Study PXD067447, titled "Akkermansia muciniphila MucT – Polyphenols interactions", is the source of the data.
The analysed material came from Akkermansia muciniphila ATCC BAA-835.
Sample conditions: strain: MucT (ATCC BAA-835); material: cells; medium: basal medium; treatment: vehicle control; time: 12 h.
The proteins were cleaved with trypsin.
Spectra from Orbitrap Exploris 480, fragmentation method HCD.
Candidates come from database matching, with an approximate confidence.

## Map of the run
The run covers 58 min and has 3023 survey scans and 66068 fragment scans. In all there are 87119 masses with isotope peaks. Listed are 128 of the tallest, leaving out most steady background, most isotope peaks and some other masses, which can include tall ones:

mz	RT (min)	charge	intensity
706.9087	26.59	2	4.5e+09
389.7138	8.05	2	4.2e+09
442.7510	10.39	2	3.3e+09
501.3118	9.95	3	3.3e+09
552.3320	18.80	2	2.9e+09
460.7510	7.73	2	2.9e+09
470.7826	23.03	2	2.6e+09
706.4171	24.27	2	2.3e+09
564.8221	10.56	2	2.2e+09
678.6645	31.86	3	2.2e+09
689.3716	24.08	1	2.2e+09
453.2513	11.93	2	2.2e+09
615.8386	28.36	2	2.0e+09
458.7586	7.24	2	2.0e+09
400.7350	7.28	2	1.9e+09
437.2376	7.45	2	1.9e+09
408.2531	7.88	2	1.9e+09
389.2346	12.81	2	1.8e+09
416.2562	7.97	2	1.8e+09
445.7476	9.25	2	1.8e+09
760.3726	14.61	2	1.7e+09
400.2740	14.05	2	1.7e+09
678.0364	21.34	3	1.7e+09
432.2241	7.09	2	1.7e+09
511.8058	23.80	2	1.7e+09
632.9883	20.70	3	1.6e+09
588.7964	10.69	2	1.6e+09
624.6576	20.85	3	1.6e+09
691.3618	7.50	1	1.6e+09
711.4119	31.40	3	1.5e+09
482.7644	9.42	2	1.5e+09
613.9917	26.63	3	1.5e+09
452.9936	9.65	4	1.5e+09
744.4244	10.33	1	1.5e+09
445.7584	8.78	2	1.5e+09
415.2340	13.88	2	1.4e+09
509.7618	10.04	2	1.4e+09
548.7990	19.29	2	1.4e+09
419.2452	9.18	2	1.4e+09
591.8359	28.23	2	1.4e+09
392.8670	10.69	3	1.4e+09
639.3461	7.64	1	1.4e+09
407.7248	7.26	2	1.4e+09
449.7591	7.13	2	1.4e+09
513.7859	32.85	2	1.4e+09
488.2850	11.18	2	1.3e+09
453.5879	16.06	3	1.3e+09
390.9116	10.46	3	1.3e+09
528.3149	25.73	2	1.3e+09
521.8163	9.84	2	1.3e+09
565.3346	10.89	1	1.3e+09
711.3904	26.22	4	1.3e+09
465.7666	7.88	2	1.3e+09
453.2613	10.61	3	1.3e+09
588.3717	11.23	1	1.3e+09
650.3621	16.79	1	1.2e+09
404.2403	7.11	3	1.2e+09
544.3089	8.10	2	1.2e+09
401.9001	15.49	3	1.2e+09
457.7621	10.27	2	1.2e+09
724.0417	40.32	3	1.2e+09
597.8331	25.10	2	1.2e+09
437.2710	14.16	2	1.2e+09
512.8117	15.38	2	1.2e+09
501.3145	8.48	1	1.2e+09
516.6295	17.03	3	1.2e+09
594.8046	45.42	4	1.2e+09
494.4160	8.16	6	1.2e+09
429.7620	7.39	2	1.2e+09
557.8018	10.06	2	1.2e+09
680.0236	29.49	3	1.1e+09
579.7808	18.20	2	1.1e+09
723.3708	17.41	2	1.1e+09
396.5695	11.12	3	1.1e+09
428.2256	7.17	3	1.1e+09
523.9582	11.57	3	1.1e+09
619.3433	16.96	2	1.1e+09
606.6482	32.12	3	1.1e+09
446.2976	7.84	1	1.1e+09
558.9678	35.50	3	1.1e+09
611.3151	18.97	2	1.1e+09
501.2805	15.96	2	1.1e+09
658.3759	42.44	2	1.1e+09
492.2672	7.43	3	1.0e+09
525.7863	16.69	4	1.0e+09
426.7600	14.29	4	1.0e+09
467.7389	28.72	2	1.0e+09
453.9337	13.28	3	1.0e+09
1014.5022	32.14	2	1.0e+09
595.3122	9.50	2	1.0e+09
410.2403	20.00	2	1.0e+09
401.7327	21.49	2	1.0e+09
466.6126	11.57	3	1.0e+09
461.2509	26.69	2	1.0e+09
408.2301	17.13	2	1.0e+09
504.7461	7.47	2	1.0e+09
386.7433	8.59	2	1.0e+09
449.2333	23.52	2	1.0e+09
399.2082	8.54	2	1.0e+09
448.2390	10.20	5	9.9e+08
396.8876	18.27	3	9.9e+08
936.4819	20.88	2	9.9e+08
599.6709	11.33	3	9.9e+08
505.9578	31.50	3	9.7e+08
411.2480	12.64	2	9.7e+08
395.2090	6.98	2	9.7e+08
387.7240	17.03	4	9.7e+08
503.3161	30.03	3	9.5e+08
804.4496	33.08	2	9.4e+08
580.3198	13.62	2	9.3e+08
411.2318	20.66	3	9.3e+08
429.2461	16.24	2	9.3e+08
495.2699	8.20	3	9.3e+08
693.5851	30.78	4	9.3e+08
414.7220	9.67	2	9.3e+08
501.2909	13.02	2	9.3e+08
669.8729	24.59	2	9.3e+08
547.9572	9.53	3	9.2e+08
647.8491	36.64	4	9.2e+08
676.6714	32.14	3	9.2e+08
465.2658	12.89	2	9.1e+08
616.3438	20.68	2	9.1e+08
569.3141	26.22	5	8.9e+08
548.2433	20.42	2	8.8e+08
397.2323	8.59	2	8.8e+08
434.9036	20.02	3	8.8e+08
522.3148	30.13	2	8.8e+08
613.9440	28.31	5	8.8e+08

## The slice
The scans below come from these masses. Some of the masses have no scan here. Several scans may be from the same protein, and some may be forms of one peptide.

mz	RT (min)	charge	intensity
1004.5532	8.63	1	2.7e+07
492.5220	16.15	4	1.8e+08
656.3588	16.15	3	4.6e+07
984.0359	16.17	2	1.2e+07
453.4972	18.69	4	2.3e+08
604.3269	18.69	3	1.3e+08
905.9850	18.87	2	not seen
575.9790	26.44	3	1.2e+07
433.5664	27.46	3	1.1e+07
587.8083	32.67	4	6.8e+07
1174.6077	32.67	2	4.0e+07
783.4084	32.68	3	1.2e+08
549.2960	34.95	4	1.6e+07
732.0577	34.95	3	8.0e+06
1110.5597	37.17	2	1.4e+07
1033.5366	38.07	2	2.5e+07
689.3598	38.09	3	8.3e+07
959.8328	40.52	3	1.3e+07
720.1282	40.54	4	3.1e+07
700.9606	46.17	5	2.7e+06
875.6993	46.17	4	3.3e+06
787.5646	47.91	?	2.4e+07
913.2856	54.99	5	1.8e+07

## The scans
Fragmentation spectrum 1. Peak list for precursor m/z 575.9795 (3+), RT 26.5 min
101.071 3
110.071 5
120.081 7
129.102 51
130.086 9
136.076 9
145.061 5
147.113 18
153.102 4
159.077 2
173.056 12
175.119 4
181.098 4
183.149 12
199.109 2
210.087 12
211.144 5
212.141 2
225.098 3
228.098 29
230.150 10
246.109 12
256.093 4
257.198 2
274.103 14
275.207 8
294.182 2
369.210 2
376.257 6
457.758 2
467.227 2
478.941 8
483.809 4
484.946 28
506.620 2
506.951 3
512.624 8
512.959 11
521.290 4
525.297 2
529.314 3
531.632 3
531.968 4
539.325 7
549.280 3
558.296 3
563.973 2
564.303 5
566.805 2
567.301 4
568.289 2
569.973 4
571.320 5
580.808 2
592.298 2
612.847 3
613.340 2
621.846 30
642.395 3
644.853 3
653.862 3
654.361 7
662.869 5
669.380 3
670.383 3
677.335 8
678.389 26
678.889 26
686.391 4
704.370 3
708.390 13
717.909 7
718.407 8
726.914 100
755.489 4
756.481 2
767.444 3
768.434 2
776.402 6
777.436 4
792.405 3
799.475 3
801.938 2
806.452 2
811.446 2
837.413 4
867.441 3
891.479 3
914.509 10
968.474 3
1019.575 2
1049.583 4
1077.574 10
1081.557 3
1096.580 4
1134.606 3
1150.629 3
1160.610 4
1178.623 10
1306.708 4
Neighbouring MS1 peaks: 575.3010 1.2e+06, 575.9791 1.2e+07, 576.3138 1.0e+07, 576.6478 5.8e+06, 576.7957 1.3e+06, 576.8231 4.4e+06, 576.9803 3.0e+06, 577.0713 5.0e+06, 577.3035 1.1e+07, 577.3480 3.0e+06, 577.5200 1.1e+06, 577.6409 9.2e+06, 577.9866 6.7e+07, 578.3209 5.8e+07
Rank 1: DGTPLTARDLFYTKK
Match probability: 99%
Assignments: 147.11 y1, 275.21 y2, 376.26 y3, 539.33 y4, 686.39 y5, 799.48 y6, 914.51 y7, 457.76 y7++, 571.32 y9++, 621.85 y10++, 678.39 y11++, 726.91 y12++, 484.95 y12+++, 777.44 y13++, 173.06 b2, 274.10 b3, 129.10 y1-H2O, 130.09 y1-NH3, 257.20 y2-H2O, 612.85 y10-H2O++, 613.34 y10-NH3++, 669.38 y11-H2O++, 717.91 y12-H2O++, 718.41 y12-NH3++, 768.43 y13-H2O++, 256.09 b3-H2O, 145.06 a2, 246.11 a3, 569.97 p-H2O+++, 159.08 internal GT, 181.10 internal TP-H2O, 183.15 internal PL-CO, 199.11 internal TP, 211.14 internal PL, 212.14 internal TK-H2O, 230.15 internal TK, 654.36 internal PLTARD, 120.08 Imm-F, 136.08 Imm-Y, 678.89 y11++ iso1

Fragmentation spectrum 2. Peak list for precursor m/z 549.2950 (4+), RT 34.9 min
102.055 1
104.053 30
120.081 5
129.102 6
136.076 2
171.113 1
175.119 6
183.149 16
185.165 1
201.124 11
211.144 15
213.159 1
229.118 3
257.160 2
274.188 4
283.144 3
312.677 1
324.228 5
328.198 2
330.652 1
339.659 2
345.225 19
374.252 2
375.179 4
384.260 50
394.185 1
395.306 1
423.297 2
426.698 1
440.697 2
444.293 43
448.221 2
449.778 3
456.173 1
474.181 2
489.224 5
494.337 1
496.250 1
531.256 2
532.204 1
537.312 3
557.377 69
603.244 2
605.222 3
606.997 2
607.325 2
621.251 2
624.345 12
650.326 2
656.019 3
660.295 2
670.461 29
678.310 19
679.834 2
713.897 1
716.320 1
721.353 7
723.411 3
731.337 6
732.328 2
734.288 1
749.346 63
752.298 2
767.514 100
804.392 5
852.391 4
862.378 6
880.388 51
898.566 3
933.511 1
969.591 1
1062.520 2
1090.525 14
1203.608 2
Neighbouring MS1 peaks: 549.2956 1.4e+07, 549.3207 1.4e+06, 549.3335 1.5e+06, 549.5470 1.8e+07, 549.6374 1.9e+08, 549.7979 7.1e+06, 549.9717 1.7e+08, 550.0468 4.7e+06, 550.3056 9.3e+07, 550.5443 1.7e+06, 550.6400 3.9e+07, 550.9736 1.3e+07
Rank 1: DLFYTKKEFADLVSYARK
Match probability: 90%
Assignments: 374.25 y3, 537.31 y4, 624.35 y5, 312.68 y5++, 723.41 y6, 607.00 y15+++, 656.02 y16+++, 229.12 b2, 679.83 b11++, 129.10 y1-H2O, 607.33 y5-NH3, 933.51 y8-H2O, 201.12 a2, 102.06 Imm-E, 120.08 Imm-F, 136.08 Imm-Y
Likely also present: KFGDTEAMPLLVAVR/3 at m/z 549.63, with 175.12 y1, 274.19 y2, 345.23 y3, 444.29 y4, 448.22 b4, 557.38 y5, 670.46 y6, 678.31 b6, 749.35 b7, 767.51 y7, 880.39 b8, 969.59 y9, 1090.53 b10, 1203.61 b11

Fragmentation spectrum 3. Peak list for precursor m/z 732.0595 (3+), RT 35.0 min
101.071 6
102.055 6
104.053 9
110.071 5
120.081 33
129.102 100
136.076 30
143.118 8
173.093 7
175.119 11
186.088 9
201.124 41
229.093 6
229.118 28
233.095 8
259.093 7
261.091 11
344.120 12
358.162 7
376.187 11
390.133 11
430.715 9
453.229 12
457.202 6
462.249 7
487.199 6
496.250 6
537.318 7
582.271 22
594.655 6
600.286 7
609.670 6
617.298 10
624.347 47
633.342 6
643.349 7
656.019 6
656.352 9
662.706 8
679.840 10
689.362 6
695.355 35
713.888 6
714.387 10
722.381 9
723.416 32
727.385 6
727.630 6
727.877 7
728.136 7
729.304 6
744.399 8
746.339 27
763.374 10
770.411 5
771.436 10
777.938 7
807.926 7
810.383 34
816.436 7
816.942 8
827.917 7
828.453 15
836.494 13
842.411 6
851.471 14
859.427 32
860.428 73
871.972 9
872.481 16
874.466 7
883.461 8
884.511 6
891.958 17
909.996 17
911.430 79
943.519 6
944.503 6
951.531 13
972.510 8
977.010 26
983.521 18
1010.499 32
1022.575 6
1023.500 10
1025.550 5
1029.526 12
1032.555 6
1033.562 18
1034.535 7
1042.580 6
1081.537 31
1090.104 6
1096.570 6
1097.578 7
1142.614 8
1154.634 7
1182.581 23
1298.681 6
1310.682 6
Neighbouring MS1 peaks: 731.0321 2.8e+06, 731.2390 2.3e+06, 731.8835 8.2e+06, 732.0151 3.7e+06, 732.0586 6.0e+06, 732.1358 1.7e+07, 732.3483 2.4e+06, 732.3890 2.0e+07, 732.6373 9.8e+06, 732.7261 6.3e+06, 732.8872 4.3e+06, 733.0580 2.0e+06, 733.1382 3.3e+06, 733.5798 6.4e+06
The same neutral mass as scan 2, at another charge and at about the same time. Recurring here: scan 2's b2, b11++, y4, y5, y6 and y16+++.
Rank 1: DLFYTKKEFADLVSYARK
Match probability: 99%
Assignments: 537.32 y4, 624.35 y5, 723.42 y6, 836.49 y7, 951.53 y8, 1022.58 y9, 1298.68 y11, 713.89 y12++, 777.94 y13++, 828.45 y14++, 910.00 y15++, 983.52 y16++, 656.02 y16+++, 229.12 b2, 376.19 b3, 1025.55 b8, 679.84 b11++, 129.10 y1-H2O, 727.39 b12-H2O++, 727.88 b12-NH3++, 201.12 a2, 1097.58 p++, 102.06 Imm-E, 120.08 Imm-F, 136.08 Imm-Y, 656.35 y16+++ iso1, 714.39 y12++ iso1
Likely also present: NNDIVDLGSNQYPSVDWTR/3 at m/z 731.68, with 175.12 y1, 229.09 b2, 344.12 b3, 457.20 b4, 462.25 y3, 763.37 y6, 860.43 y7

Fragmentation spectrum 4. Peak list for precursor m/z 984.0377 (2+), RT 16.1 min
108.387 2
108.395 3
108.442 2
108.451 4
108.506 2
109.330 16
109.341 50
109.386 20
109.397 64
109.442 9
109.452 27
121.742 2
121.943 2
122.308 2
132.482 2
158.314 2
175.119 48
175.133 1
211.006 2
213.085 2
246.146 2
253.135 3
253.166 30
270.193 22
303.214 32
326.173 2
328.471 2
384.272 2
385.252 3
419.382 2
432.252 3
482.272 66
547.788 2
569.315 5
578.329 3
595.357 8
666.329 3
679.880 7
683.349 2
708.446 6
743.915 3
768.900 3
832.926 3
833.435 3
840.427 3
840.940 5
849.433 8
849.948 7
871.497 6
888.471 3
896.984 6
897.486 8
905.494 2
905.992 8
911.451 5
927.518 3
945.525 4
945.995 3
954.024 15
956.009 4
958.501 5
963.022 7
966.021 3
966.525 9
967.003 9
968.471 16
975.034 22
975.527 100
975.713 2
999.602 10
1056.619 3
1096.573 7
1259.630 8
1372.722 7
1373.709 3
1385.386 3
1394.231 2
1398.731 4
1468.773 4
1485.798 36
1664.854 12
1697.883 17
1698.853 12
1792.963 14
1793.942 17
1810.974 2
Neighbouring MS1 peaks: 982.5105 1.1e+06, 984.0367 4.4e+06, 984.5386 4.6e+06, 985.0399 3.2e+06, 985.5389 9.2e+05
Rank 1: LRPDLIYKGPMNHEKR
Match probability: 99%
Assignments: 175.12 y1, 303.21 y2, 432.25 y3, 569.32 y4, 683.35 y5, 911.45 y7, 968.47 y8, 1096.57 y9, 1259.63 y10, 1372.72 y11, 1485.80 y12, 1697.88 y14, 849.43 y14++, 270.19 b2, 482.27 b4, 595.36 b5, 708.45 b6, 871.50 b7, 999.60 b8, 1056.62 b9, 1398.73 b12, 1664.85 b14, 832.93 b14++, 1792.96 b15, 896.98 b15++, 666.33 y5-NH3, 1468.77 y12-NH3, 840.43 y14-H2O++, 840.94 y14-NH3++, 253.17 b2-NH3, 578.33 b5-NH3, 888.47 b15-NH3++, 975.03 p-H2O++, 975.53 p-NH3++, 213.09 internal PD, 326.17 internal PDL, 897.49 b15++ iso1

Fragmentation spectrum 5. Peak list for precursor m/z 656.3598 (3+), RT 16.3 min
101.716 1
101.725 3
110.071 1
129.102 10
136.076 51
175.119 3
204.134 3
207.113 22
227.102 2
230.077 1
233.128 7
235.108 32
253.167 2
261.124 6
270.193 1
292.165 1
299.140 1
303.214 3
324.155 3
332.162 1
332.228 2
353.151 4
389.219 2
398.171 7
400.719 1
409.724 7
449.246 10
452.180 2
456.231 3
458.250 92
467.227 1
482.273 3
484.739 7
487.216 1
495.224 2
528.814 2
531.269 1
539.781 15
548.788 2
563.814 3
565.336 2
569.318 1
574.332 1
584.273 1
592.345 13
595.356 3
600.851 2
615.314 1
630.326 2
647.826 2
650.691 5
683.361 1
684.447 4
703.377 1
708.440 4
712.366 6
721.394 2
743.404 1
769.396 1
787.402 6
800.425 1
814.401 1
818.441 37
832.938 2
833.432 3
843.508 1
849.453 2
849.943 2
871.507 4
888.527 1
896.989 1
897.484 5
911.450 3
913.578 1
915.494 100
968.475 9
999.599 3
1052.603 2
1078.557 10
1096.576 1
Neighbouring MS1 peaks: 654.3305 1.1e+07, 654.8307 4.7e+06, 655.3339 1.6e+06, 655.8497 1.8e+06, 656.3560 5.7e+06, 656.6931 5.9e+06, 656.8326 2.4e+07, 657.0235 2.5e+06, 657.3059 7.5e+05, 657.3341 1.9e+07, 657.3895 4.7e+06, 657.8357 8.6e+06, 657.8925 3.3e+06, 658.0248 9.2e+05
The same neutral mass as scan 4, in a different charge state and at about the same time. The peaks in common include that scan's b15++, y1, y2, y4, y5, y7, y8 and y9.
Rank 1: LRPDLIYKGPMNHEKR
Match probability: 99%
Assignments: 175.12 y1, 303.21 y2, 569.32 y4, 683.36 y5, 814.40 y6, 911.45 y7, 456.23 y7++, 968.48 y8, 484.74 y8++, 1096.58 y9, 548.79 y9++, 630.33 y10++, 743.40 y12++, 849.45 y14++, 270.19 b2, 482.27 b4, 595.36 b5, 708.44 b6, 871.51 b7, 999.60 b8, 528.81 b9++, 832.94 b14++, 896.99 b15++, 1078.56 y9-H2O, 539.78 y9-H2O++, 253.17 b2-NH3, 233.13 b4-NH3++, 843.51 a7, 650.69 p-NH3+++, 110.07 Imm-H, 136.08 Imm-Y, 833.43 b14++ iso1
Likely also present: AYYPPEPYKGK/2 at m/z 656.83, with 204.13 y2, 235.11 b2, 332.23 y3, 398.17 b3, 495.22 b4, 592.35 y5, 721.39 y6, 818.44 y7, 915.49 y8

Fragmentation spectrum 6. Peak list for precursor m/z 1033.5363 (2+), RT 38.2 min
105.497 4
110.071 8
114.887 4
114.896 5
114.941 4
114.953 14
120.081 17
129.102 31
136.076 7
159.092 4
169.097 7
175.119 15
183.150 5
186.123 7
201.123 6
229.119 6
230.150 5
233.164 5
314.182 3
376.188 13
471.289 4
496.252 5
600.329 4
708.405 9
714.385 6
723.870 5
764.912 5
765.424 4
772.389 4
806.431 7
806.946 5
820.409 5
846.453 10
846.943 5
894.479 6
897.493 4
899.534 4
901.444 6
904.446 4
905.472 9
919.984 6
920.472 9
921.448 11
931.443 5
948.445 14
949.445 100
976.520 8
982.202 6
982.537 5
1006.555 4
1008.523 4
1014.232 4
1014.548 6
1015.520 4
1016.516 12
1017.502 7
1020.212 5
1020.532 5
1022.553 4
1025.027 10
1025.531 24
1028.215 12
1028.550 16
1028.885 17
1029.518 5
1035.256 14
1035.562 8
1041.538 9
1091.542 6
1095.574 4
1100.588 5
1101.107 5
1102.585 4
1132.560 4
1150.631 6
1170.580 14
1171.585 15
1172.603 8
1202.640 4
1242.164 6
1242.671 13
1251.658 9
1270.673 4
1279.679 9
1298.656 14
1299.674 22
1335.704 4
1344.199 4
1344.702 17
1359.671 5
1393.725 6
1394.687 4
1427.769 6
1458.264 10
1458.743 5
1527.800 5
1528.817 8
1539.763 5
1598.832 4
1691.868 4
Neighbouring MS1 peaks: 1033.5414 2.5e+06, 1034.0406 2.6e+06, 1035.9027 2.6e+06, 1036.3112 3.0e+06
Against scan 3, this peptide measures about 128.10 Da lighter. Recurring here: scan 3's b2, b3 and b8. Moved by the same mass: that scan's y5 to 496.25 (y4 here), y7 to 708.41 (y6 here), y9 to 894.48 (y8 here), y11 to 1170.58 (y10 here).
Rank 1: DLFYTKKEFADLVSYAR
Match probability: 99%
Assignments: 175.12 y1, 496.25 y4, 708.41 y6, 894.48 y8, 1041.54 y9, 1170.58 y10, 229.12 b2, 376.19 b3, 1025.53 b8, 1172.60 b9, 201.12 a2, 1025.03 p-NH3++, 120.08 Imm-F, 136.08 Imm-Y, 1171.59 y10 iso1

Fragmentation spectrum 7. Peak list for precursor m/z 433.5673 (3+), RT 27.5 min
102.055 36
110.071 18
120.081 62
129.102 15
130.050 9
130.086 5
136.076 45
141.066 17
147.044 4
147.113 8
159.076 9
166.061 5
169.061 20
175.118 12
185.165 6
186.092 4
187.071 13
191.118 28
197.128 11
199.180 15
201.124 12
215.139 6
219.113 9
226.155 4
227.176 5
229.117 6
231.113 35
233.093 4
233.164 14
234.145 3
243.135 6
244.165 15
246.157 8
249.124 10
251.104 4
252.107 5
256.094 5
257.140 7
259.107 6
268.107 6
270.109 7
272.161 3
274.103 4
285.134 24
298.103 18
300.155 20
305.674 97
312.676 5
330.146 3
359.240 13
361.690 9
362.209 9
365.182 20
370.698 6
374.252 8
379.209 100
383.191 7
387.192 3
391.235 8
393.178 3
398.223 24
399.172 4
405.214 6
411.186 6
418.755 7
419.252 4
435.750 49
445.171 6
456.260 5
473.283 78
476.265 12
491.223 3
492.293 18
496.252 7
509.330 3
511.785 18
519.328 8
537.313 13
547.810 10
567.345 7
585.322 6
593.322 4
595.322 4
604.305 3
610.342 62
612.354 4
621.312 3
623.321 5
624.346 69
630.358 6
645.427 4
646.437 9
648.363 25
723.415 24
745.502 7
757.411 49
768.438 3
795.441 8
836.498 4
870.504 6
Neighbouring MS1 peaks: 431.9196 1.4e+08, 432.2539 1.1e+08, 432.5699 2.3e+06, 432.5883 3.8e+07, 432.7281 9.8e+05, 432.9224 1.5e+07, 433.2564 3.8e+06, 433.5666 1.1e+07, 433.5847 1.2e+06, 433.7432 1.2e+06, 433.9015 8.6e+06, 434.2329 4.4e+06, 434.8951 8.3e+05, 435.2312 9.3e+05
Relative to scan 2, this peptide measures about 895.47 Da lighter. Recurring here: scan 2's y3, y4, y5, y5++ and y6.
Rank 1: EFADLVSYARK
Match probability: 90%
Assignments: 147.11 y1, 374.25 y3, 537.31 y4, 624.35 y5, 312.68 y5++, 723.42 y6, 362.21 y6++, 836.50 y7, 418.76 y7++, 476.27 y8++, 511.79 y9++, 585.32 y10++, 129.10 y1-H2O, 130.09 y1-NH3, 259.11 b2-H2O, 330.15 b3-H2O, 445.17 b4-H2O, 102.06 a1, 249.12 a2, 300.16 internal ADL, 120.08 Imm-F, 136.08 Imm-Y
Likely also present: EGELIFHNLAR/3 at m/z 433.57, with 175.12 y1, 187.07 b2, 246.16 y2, 359.24 y3, 473.28 y4, 610.34 y5, 757.41 y6

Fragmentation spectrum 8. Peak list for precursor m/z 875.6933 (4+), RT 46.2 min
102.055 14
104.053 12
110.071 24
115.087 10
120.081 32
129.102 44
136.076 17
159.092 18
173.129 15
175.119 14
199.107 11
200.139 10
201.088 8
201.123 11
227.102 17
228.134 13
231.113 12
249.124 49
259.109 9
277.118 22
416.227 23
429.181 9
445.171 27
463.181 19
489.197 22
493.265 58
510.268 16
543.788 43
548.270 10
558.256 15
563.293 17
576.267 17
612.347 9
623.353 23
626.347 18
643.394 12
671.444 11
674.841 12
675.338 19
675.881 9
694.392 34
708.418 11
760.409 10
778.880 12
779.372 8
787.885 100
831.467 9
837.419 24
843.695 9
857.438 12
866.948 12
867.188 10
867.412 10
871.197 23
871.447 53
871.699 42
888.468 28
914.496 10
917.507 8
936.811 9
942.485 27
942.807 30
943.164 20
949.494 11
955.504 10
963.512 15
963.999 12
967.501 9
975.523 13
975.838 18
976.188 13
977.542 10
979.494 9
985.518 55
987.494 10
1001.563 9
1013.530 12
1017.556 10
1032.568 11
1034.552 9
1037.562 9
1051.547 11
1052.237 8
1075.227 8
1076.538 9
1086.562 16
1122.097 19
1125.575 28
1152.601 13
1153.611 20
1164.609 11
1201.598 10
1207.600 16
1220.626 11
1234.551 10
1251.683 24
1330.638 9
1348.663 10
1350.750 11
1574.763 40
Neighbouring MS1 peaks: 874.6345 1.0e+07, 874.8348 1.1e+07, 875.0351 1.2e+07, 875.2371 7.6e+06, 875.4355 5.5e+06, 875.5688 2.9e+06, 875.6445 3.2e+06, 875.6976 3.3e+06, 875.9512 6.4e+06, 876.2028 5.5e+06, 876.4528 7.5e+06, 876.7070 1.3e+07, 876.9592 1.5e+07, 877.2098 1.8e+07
Rank 1: EFADLVSYARKYGVNIVPEFDTPGHALSFTR
Match probability: 90%
Assignments: 175.12 y1, 510.27 y4, 623.35 y5, 694.39 y6, 416.23 y7++, 888.47 y8, 985.52 y9, 493.27 y9++, 1086.56 y10, 543.79 y10++, 1201.60 y11, 1348.66 y12, 674.84 y12++, 1574.76 y14, 787.89 y14++, 837.42 y15++, 942.49 y25+++, 1051.55 y28+++, 1075.23 y29+++, 277.12 b2, 463.18 b4, 576.27 b5, 675.34 b6, 857.44 b15++, 963.51 b17++, 1207.60 b21++, 871.45 b23+++, 967.50 y9-H2O, 1330.64 y12-H2O, 778.88 y14-H2O++, 779.37 y14-NH3++, 259.11 b2-H2O, 445.17 b4-H2O, 558.26 b5-H2O, 102.06 a1, 249.12 a2, 548.27 a5, 871.20 p-H2O++++, 173.13 internal LS-CO, 199.11 internal TP, 200.14 internal NI-CO, 201.12 internal LS, 227.10 internal PE, 228.13 internal NI, 489.20 internal PEFD, 563.29 internal PGHALS, 110.07 Imm-H, 120.08 Imm-F, 136.08 Imm-Y

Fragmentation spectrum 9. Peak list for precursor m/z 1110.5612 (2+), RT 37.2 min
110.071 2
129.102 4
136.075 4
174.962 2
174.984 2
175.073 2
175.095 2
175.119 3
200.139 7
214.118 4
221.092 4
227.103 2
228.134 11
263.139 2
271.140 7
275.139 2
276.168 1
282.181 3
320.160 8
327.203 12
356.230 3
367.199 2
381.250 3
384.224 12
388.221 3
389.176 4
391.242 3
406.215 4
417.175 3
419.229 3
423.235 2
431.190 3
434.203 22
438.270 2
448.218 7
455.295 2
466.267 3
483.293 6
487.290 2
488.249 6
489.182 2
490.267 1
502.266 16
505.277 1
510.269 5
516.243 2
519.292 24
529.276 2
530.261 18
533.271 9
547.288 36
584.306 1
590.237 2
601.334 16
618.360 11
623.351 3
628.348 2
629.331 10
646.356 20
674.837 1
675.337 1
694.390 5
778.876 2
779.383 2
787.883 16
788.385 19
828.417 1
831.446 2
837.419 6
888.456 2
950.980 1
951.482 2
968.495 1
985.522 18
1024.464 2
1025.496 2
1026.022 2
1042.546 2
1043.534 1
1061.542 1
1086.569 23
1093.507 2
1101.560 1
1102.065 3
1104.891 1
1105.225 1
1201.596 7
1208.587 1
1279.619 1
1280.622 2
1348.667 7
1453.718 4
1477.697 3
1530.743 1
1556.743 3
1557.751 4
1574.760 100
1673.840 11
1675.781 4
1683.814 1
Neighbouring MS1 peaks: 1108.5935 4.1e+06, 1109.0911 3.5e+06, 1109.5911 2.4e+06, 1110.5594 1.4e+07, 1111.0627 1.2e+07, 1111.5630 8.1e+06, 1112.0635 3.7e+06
Against scan 8, this peptide measures about 1279.64 Da lighter. Recurring here: that scan's y9, y10, y11, y12, y12++, y14, y14++ and y15++.
Rank 1: YGVNIVPEFDTPGHALSFTR
Match probability: 99%
Assignments: 175.12 y1, 276.17 y2, 423.24 y3, 510.27 y4, 623.35 y5, 694.39 y6, 831.45 y7, 985.52 y9, 1086.57 y10, 1201.60 y11, 1348.67 y12, 674.84 y12++, 1477.70 y13, 1574.76 y14, 787.88 y14++, 1673.84 y15, 837.42 y15++, 950.98 y17++, 221.09 b2, 320.16 b3, 434.20 b4, 547.29 b5, 646.36 b6, 968.50 y9-NH3, 1556.74 y14-H2O, 778.88 y14-H2O++, 828.42 y15-H2O++, 417.18 b4-NH3, 529.28 b5-H2O, 530.26 b5-NH3, 628.35 b6-H2O, 629.33 b6-NH3, 519.29 a5, 618.36 a6, 1101.56 p-H2O++, 200.14 internal NI-CO, 214.12 internal VN, 227.10 internal PE, 228.13 internal NI, 271.14 internal GVN, 327.20 internal VNI, 384.22 internal GVNI, 419.23 internal ALSF, 110.07 Imm-H, 136.08 Imm-Y, 675.34 y12++ iso1, 779.38 y14-H2O++ iso1, 788.39 y14++ iso1, 951.48 y17++ iso1, 1102.07 p-H2O++ iso1, 1557.75 y14-H2O iso1

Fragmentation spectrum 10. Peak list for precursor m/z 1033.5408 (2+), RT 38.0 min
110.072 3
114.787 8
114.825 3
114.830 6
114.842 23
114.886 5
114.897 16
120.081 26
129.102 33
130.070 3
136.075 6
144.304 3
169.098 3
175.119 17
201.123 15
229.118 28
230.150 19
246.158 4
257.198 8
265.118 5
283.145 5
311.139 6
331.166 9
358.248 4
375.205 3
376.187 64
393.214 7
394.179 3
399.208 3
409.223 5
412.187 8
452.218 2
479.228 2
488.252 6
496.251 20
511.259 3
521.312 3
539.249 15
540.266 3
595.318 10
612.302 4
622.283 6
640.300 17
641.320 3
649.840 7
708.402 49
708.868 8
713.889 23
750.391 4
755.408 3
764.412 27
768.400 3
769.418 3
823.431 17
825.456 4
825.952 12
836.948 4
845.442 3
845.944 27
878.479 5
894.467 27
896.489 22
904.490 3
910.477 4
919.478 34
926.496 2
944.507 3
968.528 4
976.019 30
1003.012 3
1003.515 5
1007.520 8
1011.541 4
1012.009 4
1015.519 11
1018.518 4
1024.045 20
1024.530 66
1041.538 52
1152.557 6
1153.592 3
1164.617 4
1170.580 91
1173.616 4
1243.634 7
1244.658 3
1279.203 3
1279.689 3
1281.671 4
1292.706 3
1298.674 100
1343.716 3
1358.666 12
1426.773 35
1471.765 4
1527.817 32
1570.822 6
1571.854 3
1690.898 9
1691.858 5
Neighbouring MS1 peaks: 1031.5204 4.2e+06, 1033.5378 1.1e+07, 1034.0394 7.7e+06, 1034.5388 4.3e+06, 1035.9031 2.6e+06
The same precursor as scan 6 and at about the same time. Recurring here: scan 6's b2, b3, y1, y4, y6, y8, y9 and y10.
Rank 1: DLFYTKKEFADLVSYAR
Match probability: 99%
Assignments: 175.12 y1, 246.16 y2, 409.22 y3, 496.25 y4, 595.32 y5, 708.40 y6, 823.43 y7, 894.47 y8, 1041.54 y9, 1170.58 y10, 1298.67 y11, 649.84 y11++, 1426.77 y12, 713.89 y12++, 1527.82 y13, 764.41 y13++, 845.94 y14++, 919.48 y15++, 976.02 y16++, 229.12 b2, 376.19 b3, 539.25 b4, 640.30 b5, 768.40 b6, 896.49 b7, 1243.63 b10, 1358.67 b11, 1570.82 b13, 479.23 y4-NH3, 641.32 y11-NH3++, 755.41 y13-H2O++, 910.48 y15-H2O++, 622.28 b5-H2O, 878.48 b7-H2O, 1007.52 b8-H2O, 201.12 a2, 511.26 a4, 612.30 a5, 1024.53 p-H2O++, 230.15 internal TK, 257.20 internal KK, 265.12 internal YT, 283.15 internal FY-CO, 311.14 internal FY, 358.25 internal TKK, 375.21 internal YTK-H2O, 393.21 internal YTK, 394.18 internal FYT-H2O, 412.19 internal FYT, 521.31 internal YTKK, 120.08 Imm-F, 136.08 Imm-Y

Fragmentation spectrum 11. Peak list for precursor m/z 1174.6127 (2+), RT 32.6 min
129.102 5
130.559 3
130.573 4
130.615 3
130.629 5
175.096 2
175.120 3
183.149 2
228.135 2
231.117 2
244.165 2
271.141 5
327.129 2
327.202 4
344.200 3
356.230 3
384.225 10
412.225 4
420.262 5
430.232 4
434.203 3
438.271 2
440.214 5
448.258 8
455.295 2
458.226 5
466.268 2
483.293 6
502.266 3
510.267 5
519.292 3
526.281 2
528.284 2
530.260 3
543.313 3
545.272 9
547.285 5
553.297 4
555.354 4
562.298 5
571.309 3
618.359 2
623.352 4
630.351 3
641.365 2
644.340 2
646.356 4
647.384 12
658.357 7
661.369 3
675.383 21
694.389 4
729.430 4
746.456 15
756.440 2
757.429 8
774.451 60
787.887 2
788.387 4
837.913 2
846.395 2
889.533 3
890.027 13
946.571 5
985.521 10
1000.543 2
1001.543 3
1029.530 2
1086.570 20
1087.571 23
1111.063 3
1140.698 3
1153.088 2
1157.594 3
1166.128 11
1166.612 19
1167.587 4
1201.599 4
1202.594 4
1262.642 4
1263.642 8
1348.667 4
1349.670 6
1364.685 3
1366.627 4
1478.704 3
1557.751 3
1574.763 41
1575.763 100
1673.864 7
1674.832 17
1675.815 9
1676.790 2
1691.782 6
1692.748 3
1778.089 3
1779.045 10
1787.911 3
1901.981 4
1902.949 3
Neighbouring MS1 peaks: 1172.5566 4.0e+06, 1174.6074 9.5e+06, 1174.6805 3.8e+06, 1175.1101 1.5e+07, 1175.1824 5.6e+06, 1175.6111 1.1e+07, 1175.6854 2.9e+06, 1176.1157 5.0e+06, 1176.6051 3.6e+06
Relative to scan 9, the neutral mass is about 128.10 Da heavier. Recurring here: that scan's y5, y6, y9, y10, y11, y12, y14 and y14++. Shifted by that mass: scan 9's b3 to 448.26 (b4 here), b4 to 562.30 (b5 here), b5 to 675.38 (b6 here), b6 to 774.45 (b7 here).
Rank 1: KYGVNIVPEFDTPGHALSFTR
Match probability: 99%
Assignments: 175.12 y1, 510.27 y4, 623.35 y5, 694.39 y6, 985.52 y9, 1086.57 y10, 1201.60 y11, 1348.67 y12, 1574.76 y14, 787.89 y14++, 448.26 b4, 562.30 b5, 675.38 b6, 774.45 b7, 1000.54 b9, 1262.64 b11, 545.27 b5-NH3, 658.36 b6-NH3, 756.44 b7-H2O, 757.43 b7-NH3, 420.26 a4, 647.38 a6, 746.46 a7, 271.14 internal GVN, 327.20 internal VNI, 384.23 internal GVNI, 434.20 internal YGVN, 1087.57 y10 iso1, 1202.59 y11 iso1, 1349.67 y12 iso1
Likely also present: EGTGILPGDAALIIDTKKPTLPK/2 at m/z 1174.68, with 244.17 y2, 458.23 b5, 555.35 y5, 571.31 b6, 1140.70 y10

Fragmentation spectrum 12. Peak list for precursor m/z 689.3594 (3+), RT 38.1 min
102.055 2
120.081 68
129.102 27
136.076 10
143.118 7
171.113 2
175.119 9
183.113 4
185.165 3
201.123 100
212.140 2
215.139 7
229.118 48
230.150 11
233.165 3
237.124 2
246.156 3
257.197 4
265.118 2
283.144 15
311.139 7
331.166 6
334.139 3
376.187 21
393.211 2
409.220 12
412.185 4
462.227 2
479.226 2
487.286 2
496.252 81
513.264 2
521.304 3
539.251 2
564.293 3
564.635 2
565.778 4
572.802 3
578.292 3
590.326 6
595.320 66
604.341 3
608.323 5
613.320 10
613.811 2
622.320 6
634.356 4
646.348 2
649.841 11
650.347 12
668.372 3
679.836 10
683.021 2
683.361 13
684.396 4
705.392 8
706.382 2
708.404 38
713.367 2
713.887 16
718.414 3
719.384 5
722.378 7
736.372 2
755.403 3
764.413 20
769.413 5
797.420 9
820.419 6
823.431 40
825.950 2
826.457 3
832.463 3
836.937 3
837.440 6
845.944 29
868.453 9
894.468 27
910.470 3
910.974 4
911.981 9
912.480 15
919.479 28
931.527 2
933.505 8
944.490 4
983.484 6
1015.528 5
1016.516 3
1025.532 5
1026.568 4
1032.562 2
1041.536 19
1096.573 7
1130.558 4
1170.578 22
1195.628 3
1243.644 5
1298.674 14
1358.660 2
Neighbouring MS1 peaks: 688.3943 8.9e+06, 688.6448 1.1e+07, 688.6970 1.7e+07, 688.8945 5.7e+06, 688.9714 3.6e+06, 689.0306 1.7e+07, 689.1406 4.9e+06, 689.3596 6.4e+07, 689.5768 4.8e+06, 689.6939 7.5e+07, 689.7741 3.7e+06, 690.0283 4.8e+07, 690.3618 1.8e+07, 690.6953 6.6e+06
Same neutral mass as scan 6, in a different charge state and at about the same time. Recurring here: scan 6's b3, b8, y1, y4, y6, y8, y9 and y10.
Rank 1: DLFYTKKEFADLVSYAR
Match probability: 99%
Assignments: 175.12 y1, 246.16 y2, 409.22 y3, 496.25 y4, 595.32 y5, 708.40 y6, 823.43 y7, 894.47 y8, 1041.54 y9, 1170.58 y10, 1298.67 y11, 649.84 y11++, 713.89 y12++, 764.41 y13++, 845.94 y14++, 919.48 y15++, 229.12 b2, 376.19 b3, 539.25 b4, 1025.53 b8, 513.26 b8++, 1243.64 b10, 622.32 b10++, 1358.66 b11, 679.84 b11++, 736.37 b12++, 479.23 y4-NH3, 578.29 y5-NH3, 755.40 y13-H2O++, 836.94 y14-H2O++, 910.47 y15-H2O++, 613.32 b10-H2O++, 613.81 b10-NH3++, 820.42 b14-H2O++, 201.12 a2, 683.36 p-H2O+++, 212.14 internal TK-H2O, 230.15 internal TK, 237.12 internal YT-CO, 257.20 internal KK, 265.12 internal YT, 283.14 internal FY-CO, 311.14 internal FY, 334.14 internal FAD, 393.21 internal YTK, 412.19 internal FYT, 487.29 internal TKKE, 102.06 Imm-E, 120.08 Imm-F, 136.08 Imm-Y, 650.35 y11++ iso1, 837.44 y14-H2O++ iso1, 910.97 y15-H2O++ iso1

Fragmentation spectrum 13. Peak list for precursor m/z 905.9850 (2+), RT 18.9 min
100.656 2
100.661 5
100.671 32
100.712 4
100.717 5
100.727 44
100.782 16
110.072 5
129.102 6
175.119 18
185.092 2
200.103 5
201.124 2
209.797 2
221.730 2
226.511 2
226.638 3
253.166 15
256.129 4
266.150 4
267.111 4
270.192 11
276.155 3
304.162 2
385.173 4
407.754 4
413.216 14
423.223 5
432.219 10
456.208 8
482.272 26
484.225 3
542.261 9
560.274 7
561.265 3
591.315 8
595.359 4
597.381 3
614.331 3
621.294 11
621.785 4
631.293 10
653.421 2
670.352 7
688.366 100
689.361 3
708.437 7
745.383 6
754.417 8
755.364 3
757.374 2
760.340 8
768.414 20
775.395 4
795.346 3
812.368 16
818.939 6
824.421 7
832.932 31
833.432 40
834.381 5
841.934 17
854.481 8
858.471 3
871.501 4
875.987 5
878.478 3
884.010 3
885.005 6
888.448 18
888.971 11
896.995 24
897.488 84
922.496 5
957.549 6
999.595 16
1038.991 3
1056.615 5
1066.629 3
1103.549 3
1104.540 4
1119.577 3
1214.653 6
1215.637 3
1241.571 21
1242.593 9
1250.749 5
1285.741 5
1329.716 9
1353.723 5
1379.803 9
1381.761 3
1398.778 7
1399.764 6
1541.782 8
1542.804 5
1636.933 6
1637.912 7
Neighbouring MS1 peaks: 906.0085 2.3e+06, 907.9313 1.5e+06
Compared with scan 5, the neutral mass is about 156.10 Da lighter. The peaks in common include that scan's b2, b4, b5, b6, b7, b8 and b14++. Shifted by that mass: that scan's y4 to 413.22 (y3 here), y7 to 755.36 (y6 here), y8 to 812.37 (y7 here).
Rank 1: LRPDLIYKGPMNHEK
Match probability: 99%
Assignments: 276.16 y2, 413.22 y3, 755.36 y6, 812.37 y7, 1103.55 y9, 1329.72 y11, 1541.78 y13, 270.19 b2, 482.27 b4, 595.36 b5, 708.44 b6, 871.50 b7, 999.60 b8, 1056.62 b9, 1398.78 b12, 768.41 b13++, 832.93 b14++, 129.10 y1-H2O, 795.35 y7-NH3, 253.17 b2-NH3, 854.48 b7-NH3, 824.42 b14-NH3++, 897.00 p-H2O++, 897.49 p-NH3++, 110.07 Imm-H, 833.43 b14++ iso1

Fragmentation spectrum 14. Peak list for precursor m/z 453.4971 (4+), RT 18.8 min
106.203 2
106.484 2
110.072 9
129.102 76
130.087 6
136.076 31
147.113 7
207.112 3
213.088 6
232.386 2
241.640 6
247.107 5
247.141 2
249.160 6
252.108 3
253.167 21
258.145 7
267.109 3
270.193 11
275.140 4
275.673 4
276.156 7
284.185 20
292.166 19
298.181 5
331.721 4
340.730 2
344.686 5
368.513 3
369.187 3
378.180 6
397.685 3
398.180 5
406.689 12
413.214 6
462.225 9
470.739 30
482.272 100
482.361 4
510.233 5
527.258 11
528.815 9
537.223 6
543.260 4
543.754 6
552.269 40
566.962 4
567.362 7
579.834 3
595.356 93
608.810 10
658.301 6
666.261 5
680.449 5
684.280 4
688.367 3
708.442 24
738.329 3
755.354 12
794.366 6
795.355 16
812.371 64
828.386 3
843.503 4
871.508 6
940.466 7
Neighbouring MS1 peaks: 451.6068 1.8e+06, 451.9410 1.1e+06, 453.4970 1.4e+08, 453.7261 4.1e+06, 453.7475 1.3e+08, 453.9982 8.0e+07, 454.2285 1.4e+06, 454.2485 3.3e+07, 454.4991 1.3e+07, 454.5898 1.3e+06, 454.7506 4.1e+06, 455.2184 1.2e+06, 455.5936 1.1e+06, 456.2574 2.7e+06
The same neutral mass as scan 13, in a different charge state and at about the same time. Recurring here: that scan's b4, b5, b6, b7, y2, y3, y6 and y7.
Rank 1: LRPDLIYKGPMNHEK
Match probability: 99%
Assignments: 147.11 y1, 276.16 y2, 413.21 y3, 207.11 y3++, 527.26 y4, 658.30 y5, 755.35 y6, 378.18 y6++, 812.37 y7, 406.69 y7++, 940.47 y8, 470.74 y8++, 552.27 y9++, 368.51 y9+++, 608.81 y10++, 270.19 b2, 482.27 b4, 241.64 b4++, 595.36 b5, 298.18 b5++, 708.44 b6, 871.51 b7, 528.82 b9++, 129.10 y1-H2O, 130.09 y1-NH3, 258.15 y2-H2O, 510.23 y4-NH3, 738.33 y6-NH3, 794.37 y7-H2O, 795.36 y7-NH3, 397.69 y7-H2O++, 398.18 y7-NH3++, 462.23 y8-NH3++, 543.26 y9-H2O++, 543.75 y9-NH3++, 253.17 b2-NH3, 567.36 a5, 680.45 a6, 213.09 internal PD, 252.11 internal NH, 267.11 internal HE, 292.17 internal YK, 369.19 internal RPD, 110.07 Imm-H, 136.08 Imm-Y

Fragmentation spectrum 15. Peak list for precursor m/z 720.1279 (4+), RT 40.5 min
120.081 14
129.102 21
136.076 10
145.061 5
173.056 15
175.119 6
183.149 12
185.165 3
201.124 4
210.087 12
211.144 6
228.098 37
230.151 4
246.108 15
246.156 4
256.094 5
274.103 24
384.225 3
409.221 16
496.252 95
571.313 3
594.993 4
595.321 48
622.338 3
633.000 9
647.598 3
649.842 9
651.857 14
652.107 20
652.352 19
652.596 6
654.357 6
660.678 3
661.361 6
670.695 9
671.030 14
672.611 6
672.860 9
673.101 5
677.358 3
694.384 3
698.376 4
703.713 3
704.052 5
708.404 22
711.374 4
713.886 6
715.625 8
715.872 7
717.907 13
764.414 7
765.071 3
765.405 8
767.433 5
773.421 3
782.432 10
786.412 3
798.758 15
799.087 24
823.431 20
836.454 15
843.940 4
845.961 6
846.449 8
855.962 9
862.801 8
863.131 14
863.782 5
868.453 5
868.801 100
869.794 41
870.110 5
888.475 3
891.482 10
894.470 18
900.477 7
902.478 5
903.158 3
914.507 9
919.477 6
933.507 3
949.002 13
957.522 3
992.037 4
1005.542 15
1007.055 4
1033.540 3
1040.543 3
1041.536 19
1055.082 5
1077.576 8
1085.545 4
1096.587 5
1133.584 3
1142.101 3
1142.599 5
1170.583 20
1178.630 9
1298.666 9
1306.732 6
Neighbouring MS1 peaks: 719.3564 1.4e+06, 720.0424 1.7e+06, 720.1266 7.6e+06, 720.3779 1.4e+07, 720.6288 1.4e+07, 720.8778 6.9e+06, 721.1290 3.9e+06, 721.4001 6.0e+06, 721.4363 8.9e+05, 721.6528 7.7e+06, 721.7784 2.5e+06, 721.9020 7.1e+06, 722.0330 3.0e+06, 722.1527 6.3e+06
Against scan 10, this peptide measures about 811.42 Da heavier. Shared peaks include scan 10's y8, y9, y10, y11, y11++, y12++, y13++ and y15++. Shifted by that mass: scan 10's b2 to 1040.54 (b10 here).
Rank 1: DGTPLTARDLFYTKKEFADLVSYAR
Match probability: 99%
Assignments: 175.12 y1, 246.16 y2, 409.22 y3, 496.25 y4, 595.32 y5, 708.40 y6, 823.43 y7, 894.47 y8, 1041.54 y9, 1170.58 y10, 1298.67 y11, 649.84 y11++, 713.89 y12++, 764.41 y13++, 919.48 y15++, 1033.54 y17++, 765.07 y19+++, 798.76 y20+++, 836.45 y21+++, 868.80 y22+++, 902.48 y23+++, 173.06 b2, 274.10 b3, 1040.54 b10, 1085.55 b19++, 256.09 b3-H2O, 1133.58 b20-NH3++, 145.06 a2, 246.11 a3, 715.63 p-H2O++++, 715.87 p-NH3++++, 183.15 internal PL-CO, 211.14 internal PL, 230.15 internal TK, 654.36 internal PLTARD, 120.08 Imm-F, 136.08 Imm-Y, 765.41 y19+++ iso1, 799.09 y20+++ iso1

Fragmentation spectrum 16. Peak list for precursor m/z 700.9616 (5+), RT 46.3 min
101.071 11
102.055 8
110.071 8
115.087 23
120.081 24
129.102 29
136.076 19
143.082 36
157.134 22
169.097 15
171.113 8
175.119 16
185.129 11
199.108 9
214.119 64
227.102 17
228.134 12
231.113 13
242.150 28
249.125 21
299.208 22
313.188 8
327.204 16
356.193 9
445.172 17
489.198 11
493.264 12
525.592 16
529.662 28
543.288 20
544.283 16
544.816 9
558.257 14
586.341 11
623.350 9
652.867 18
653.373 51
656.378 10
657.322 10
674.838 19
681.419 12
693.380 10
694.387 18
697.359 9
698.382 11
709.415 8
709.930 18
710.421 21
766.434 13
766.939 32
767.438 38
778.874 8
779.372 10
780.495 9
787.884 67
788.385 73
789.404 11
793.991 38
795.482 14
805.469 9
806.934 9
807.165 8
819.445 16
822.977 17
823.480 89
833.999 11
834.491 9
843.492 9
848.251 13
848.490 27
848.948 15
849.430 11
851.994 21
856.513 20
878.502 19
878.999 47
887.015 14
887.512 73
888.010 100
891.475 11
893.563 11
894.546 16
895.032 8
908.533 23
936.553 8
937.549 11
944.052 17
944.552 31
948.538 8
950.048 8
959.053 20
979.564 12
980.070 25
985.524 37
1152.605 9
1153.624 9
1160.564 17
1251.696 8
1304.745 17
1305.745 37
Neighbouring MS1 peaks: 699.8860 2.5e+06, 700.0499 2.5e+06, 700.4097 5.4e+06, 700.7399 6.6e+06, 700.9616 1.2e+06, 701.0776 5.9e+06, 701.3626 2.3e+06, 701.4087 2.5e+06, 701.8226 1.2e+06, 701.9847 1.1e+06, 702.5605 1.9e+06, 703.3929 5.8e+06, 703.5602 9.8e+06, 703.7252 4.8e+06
Rank 1: EFADLVSYARKYGVNIVPEFDTPGHALSFTR selected as M+1
Match probability: 55%
Assignments: 175.12 y1, 623.35 y5, 694.39 y6, 985.52 y9, 493.26 y9++, 674.84 y12++, 787.88 y14++, 525.59 y14+++, 778.87 y14-H2O++, 779.37 y14-NH3++, 445.17 b4-H2O, 558.26 b5-H2O, 657.32 b6-H2O, 102.06 a1, 249.13 a2, 697.36 p-NH3^5, 110.07 Imm-H, 120.08 Imm-F, 136.08 Imm-Y, 788.39 y14++ iso1

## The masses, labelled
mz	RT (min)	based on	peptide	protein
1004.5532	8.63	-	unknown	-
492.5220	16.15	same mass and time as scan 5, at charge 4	LRPDLIYKGPMNHEKR	Amuc_2136
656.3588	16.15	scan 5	LRPDLIYKGPMNHEKR	Amuc_2136
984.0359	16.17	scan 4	LRPDLIYKGPMNHEKR	Amuc_2136
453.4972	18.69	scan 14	LRPDLIYKGPMNHEK	Amuc_2136
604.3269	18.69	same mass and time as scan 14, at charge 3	LRPDLIYKGPMNHEK	Amuc_2136
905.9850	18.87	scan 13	LRPDLIYKGPMNHEK	Amuc_2136
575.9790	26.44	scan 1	DGTPLTARDLFYTKK	Amuc_2136
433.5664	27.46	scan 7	EFADLVSYARK	Amuc_2136
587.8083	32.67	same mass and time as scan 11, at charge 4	KYGVNIVPEFDTPGHALSFTR	Amuc_2136
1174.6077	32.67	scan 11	KYGVNIVPEFDTPGHALSFTR	Amuc_2136
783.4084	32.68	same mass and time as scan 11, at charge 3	KYGVNIVPEFDTPGHALSFTR	Amuc_2136
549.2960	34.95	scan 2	DLFYTKKEFADLVSYARK	Amuc_2136
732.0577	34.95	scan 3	DLFYTKKEFADLVSYARK	Amuc_2136
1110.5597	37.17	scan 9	YGVNIVPEFDTPGHALSFTR	Amuc_2136
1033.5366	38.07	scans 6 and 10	DLFYTKKEFADLVSYAR	Amuc_2136
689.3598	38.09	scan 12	DLFYTKKEFADLVSYAR	Amuc_2136
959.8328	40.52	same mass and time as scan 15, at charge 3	DGTPLTARDLFYTKKEFADLVSYAR	Amuc_2136
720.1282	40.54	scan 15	DGTPLTARDLFYTKKEFADLVSYAR	Amuc_2136
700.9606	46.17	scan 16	EFADLVSYARKYGVNIVPEFDTPGHALSFTR selected as M+1 (uncertain)	Amuc_2136, if the peptide is right
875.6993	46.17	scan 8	EFADLVSYARKYGVNIVPEFDTPGHALSFTR	Amuc_2136
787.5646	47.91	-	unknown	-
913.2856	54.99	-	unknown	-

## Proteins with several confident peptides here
- Scans 1, 2, 3, 4, 5, 6, 7, 8, 9, 10, 11, 12, 13, 14 and 15: 10 peptides of Beta-hexosaminidase Amuc_2136 (Amuc_2136, B2UPR7). These scans cover residues 305-366 of its 756 residues. Scan 16 may belong here too.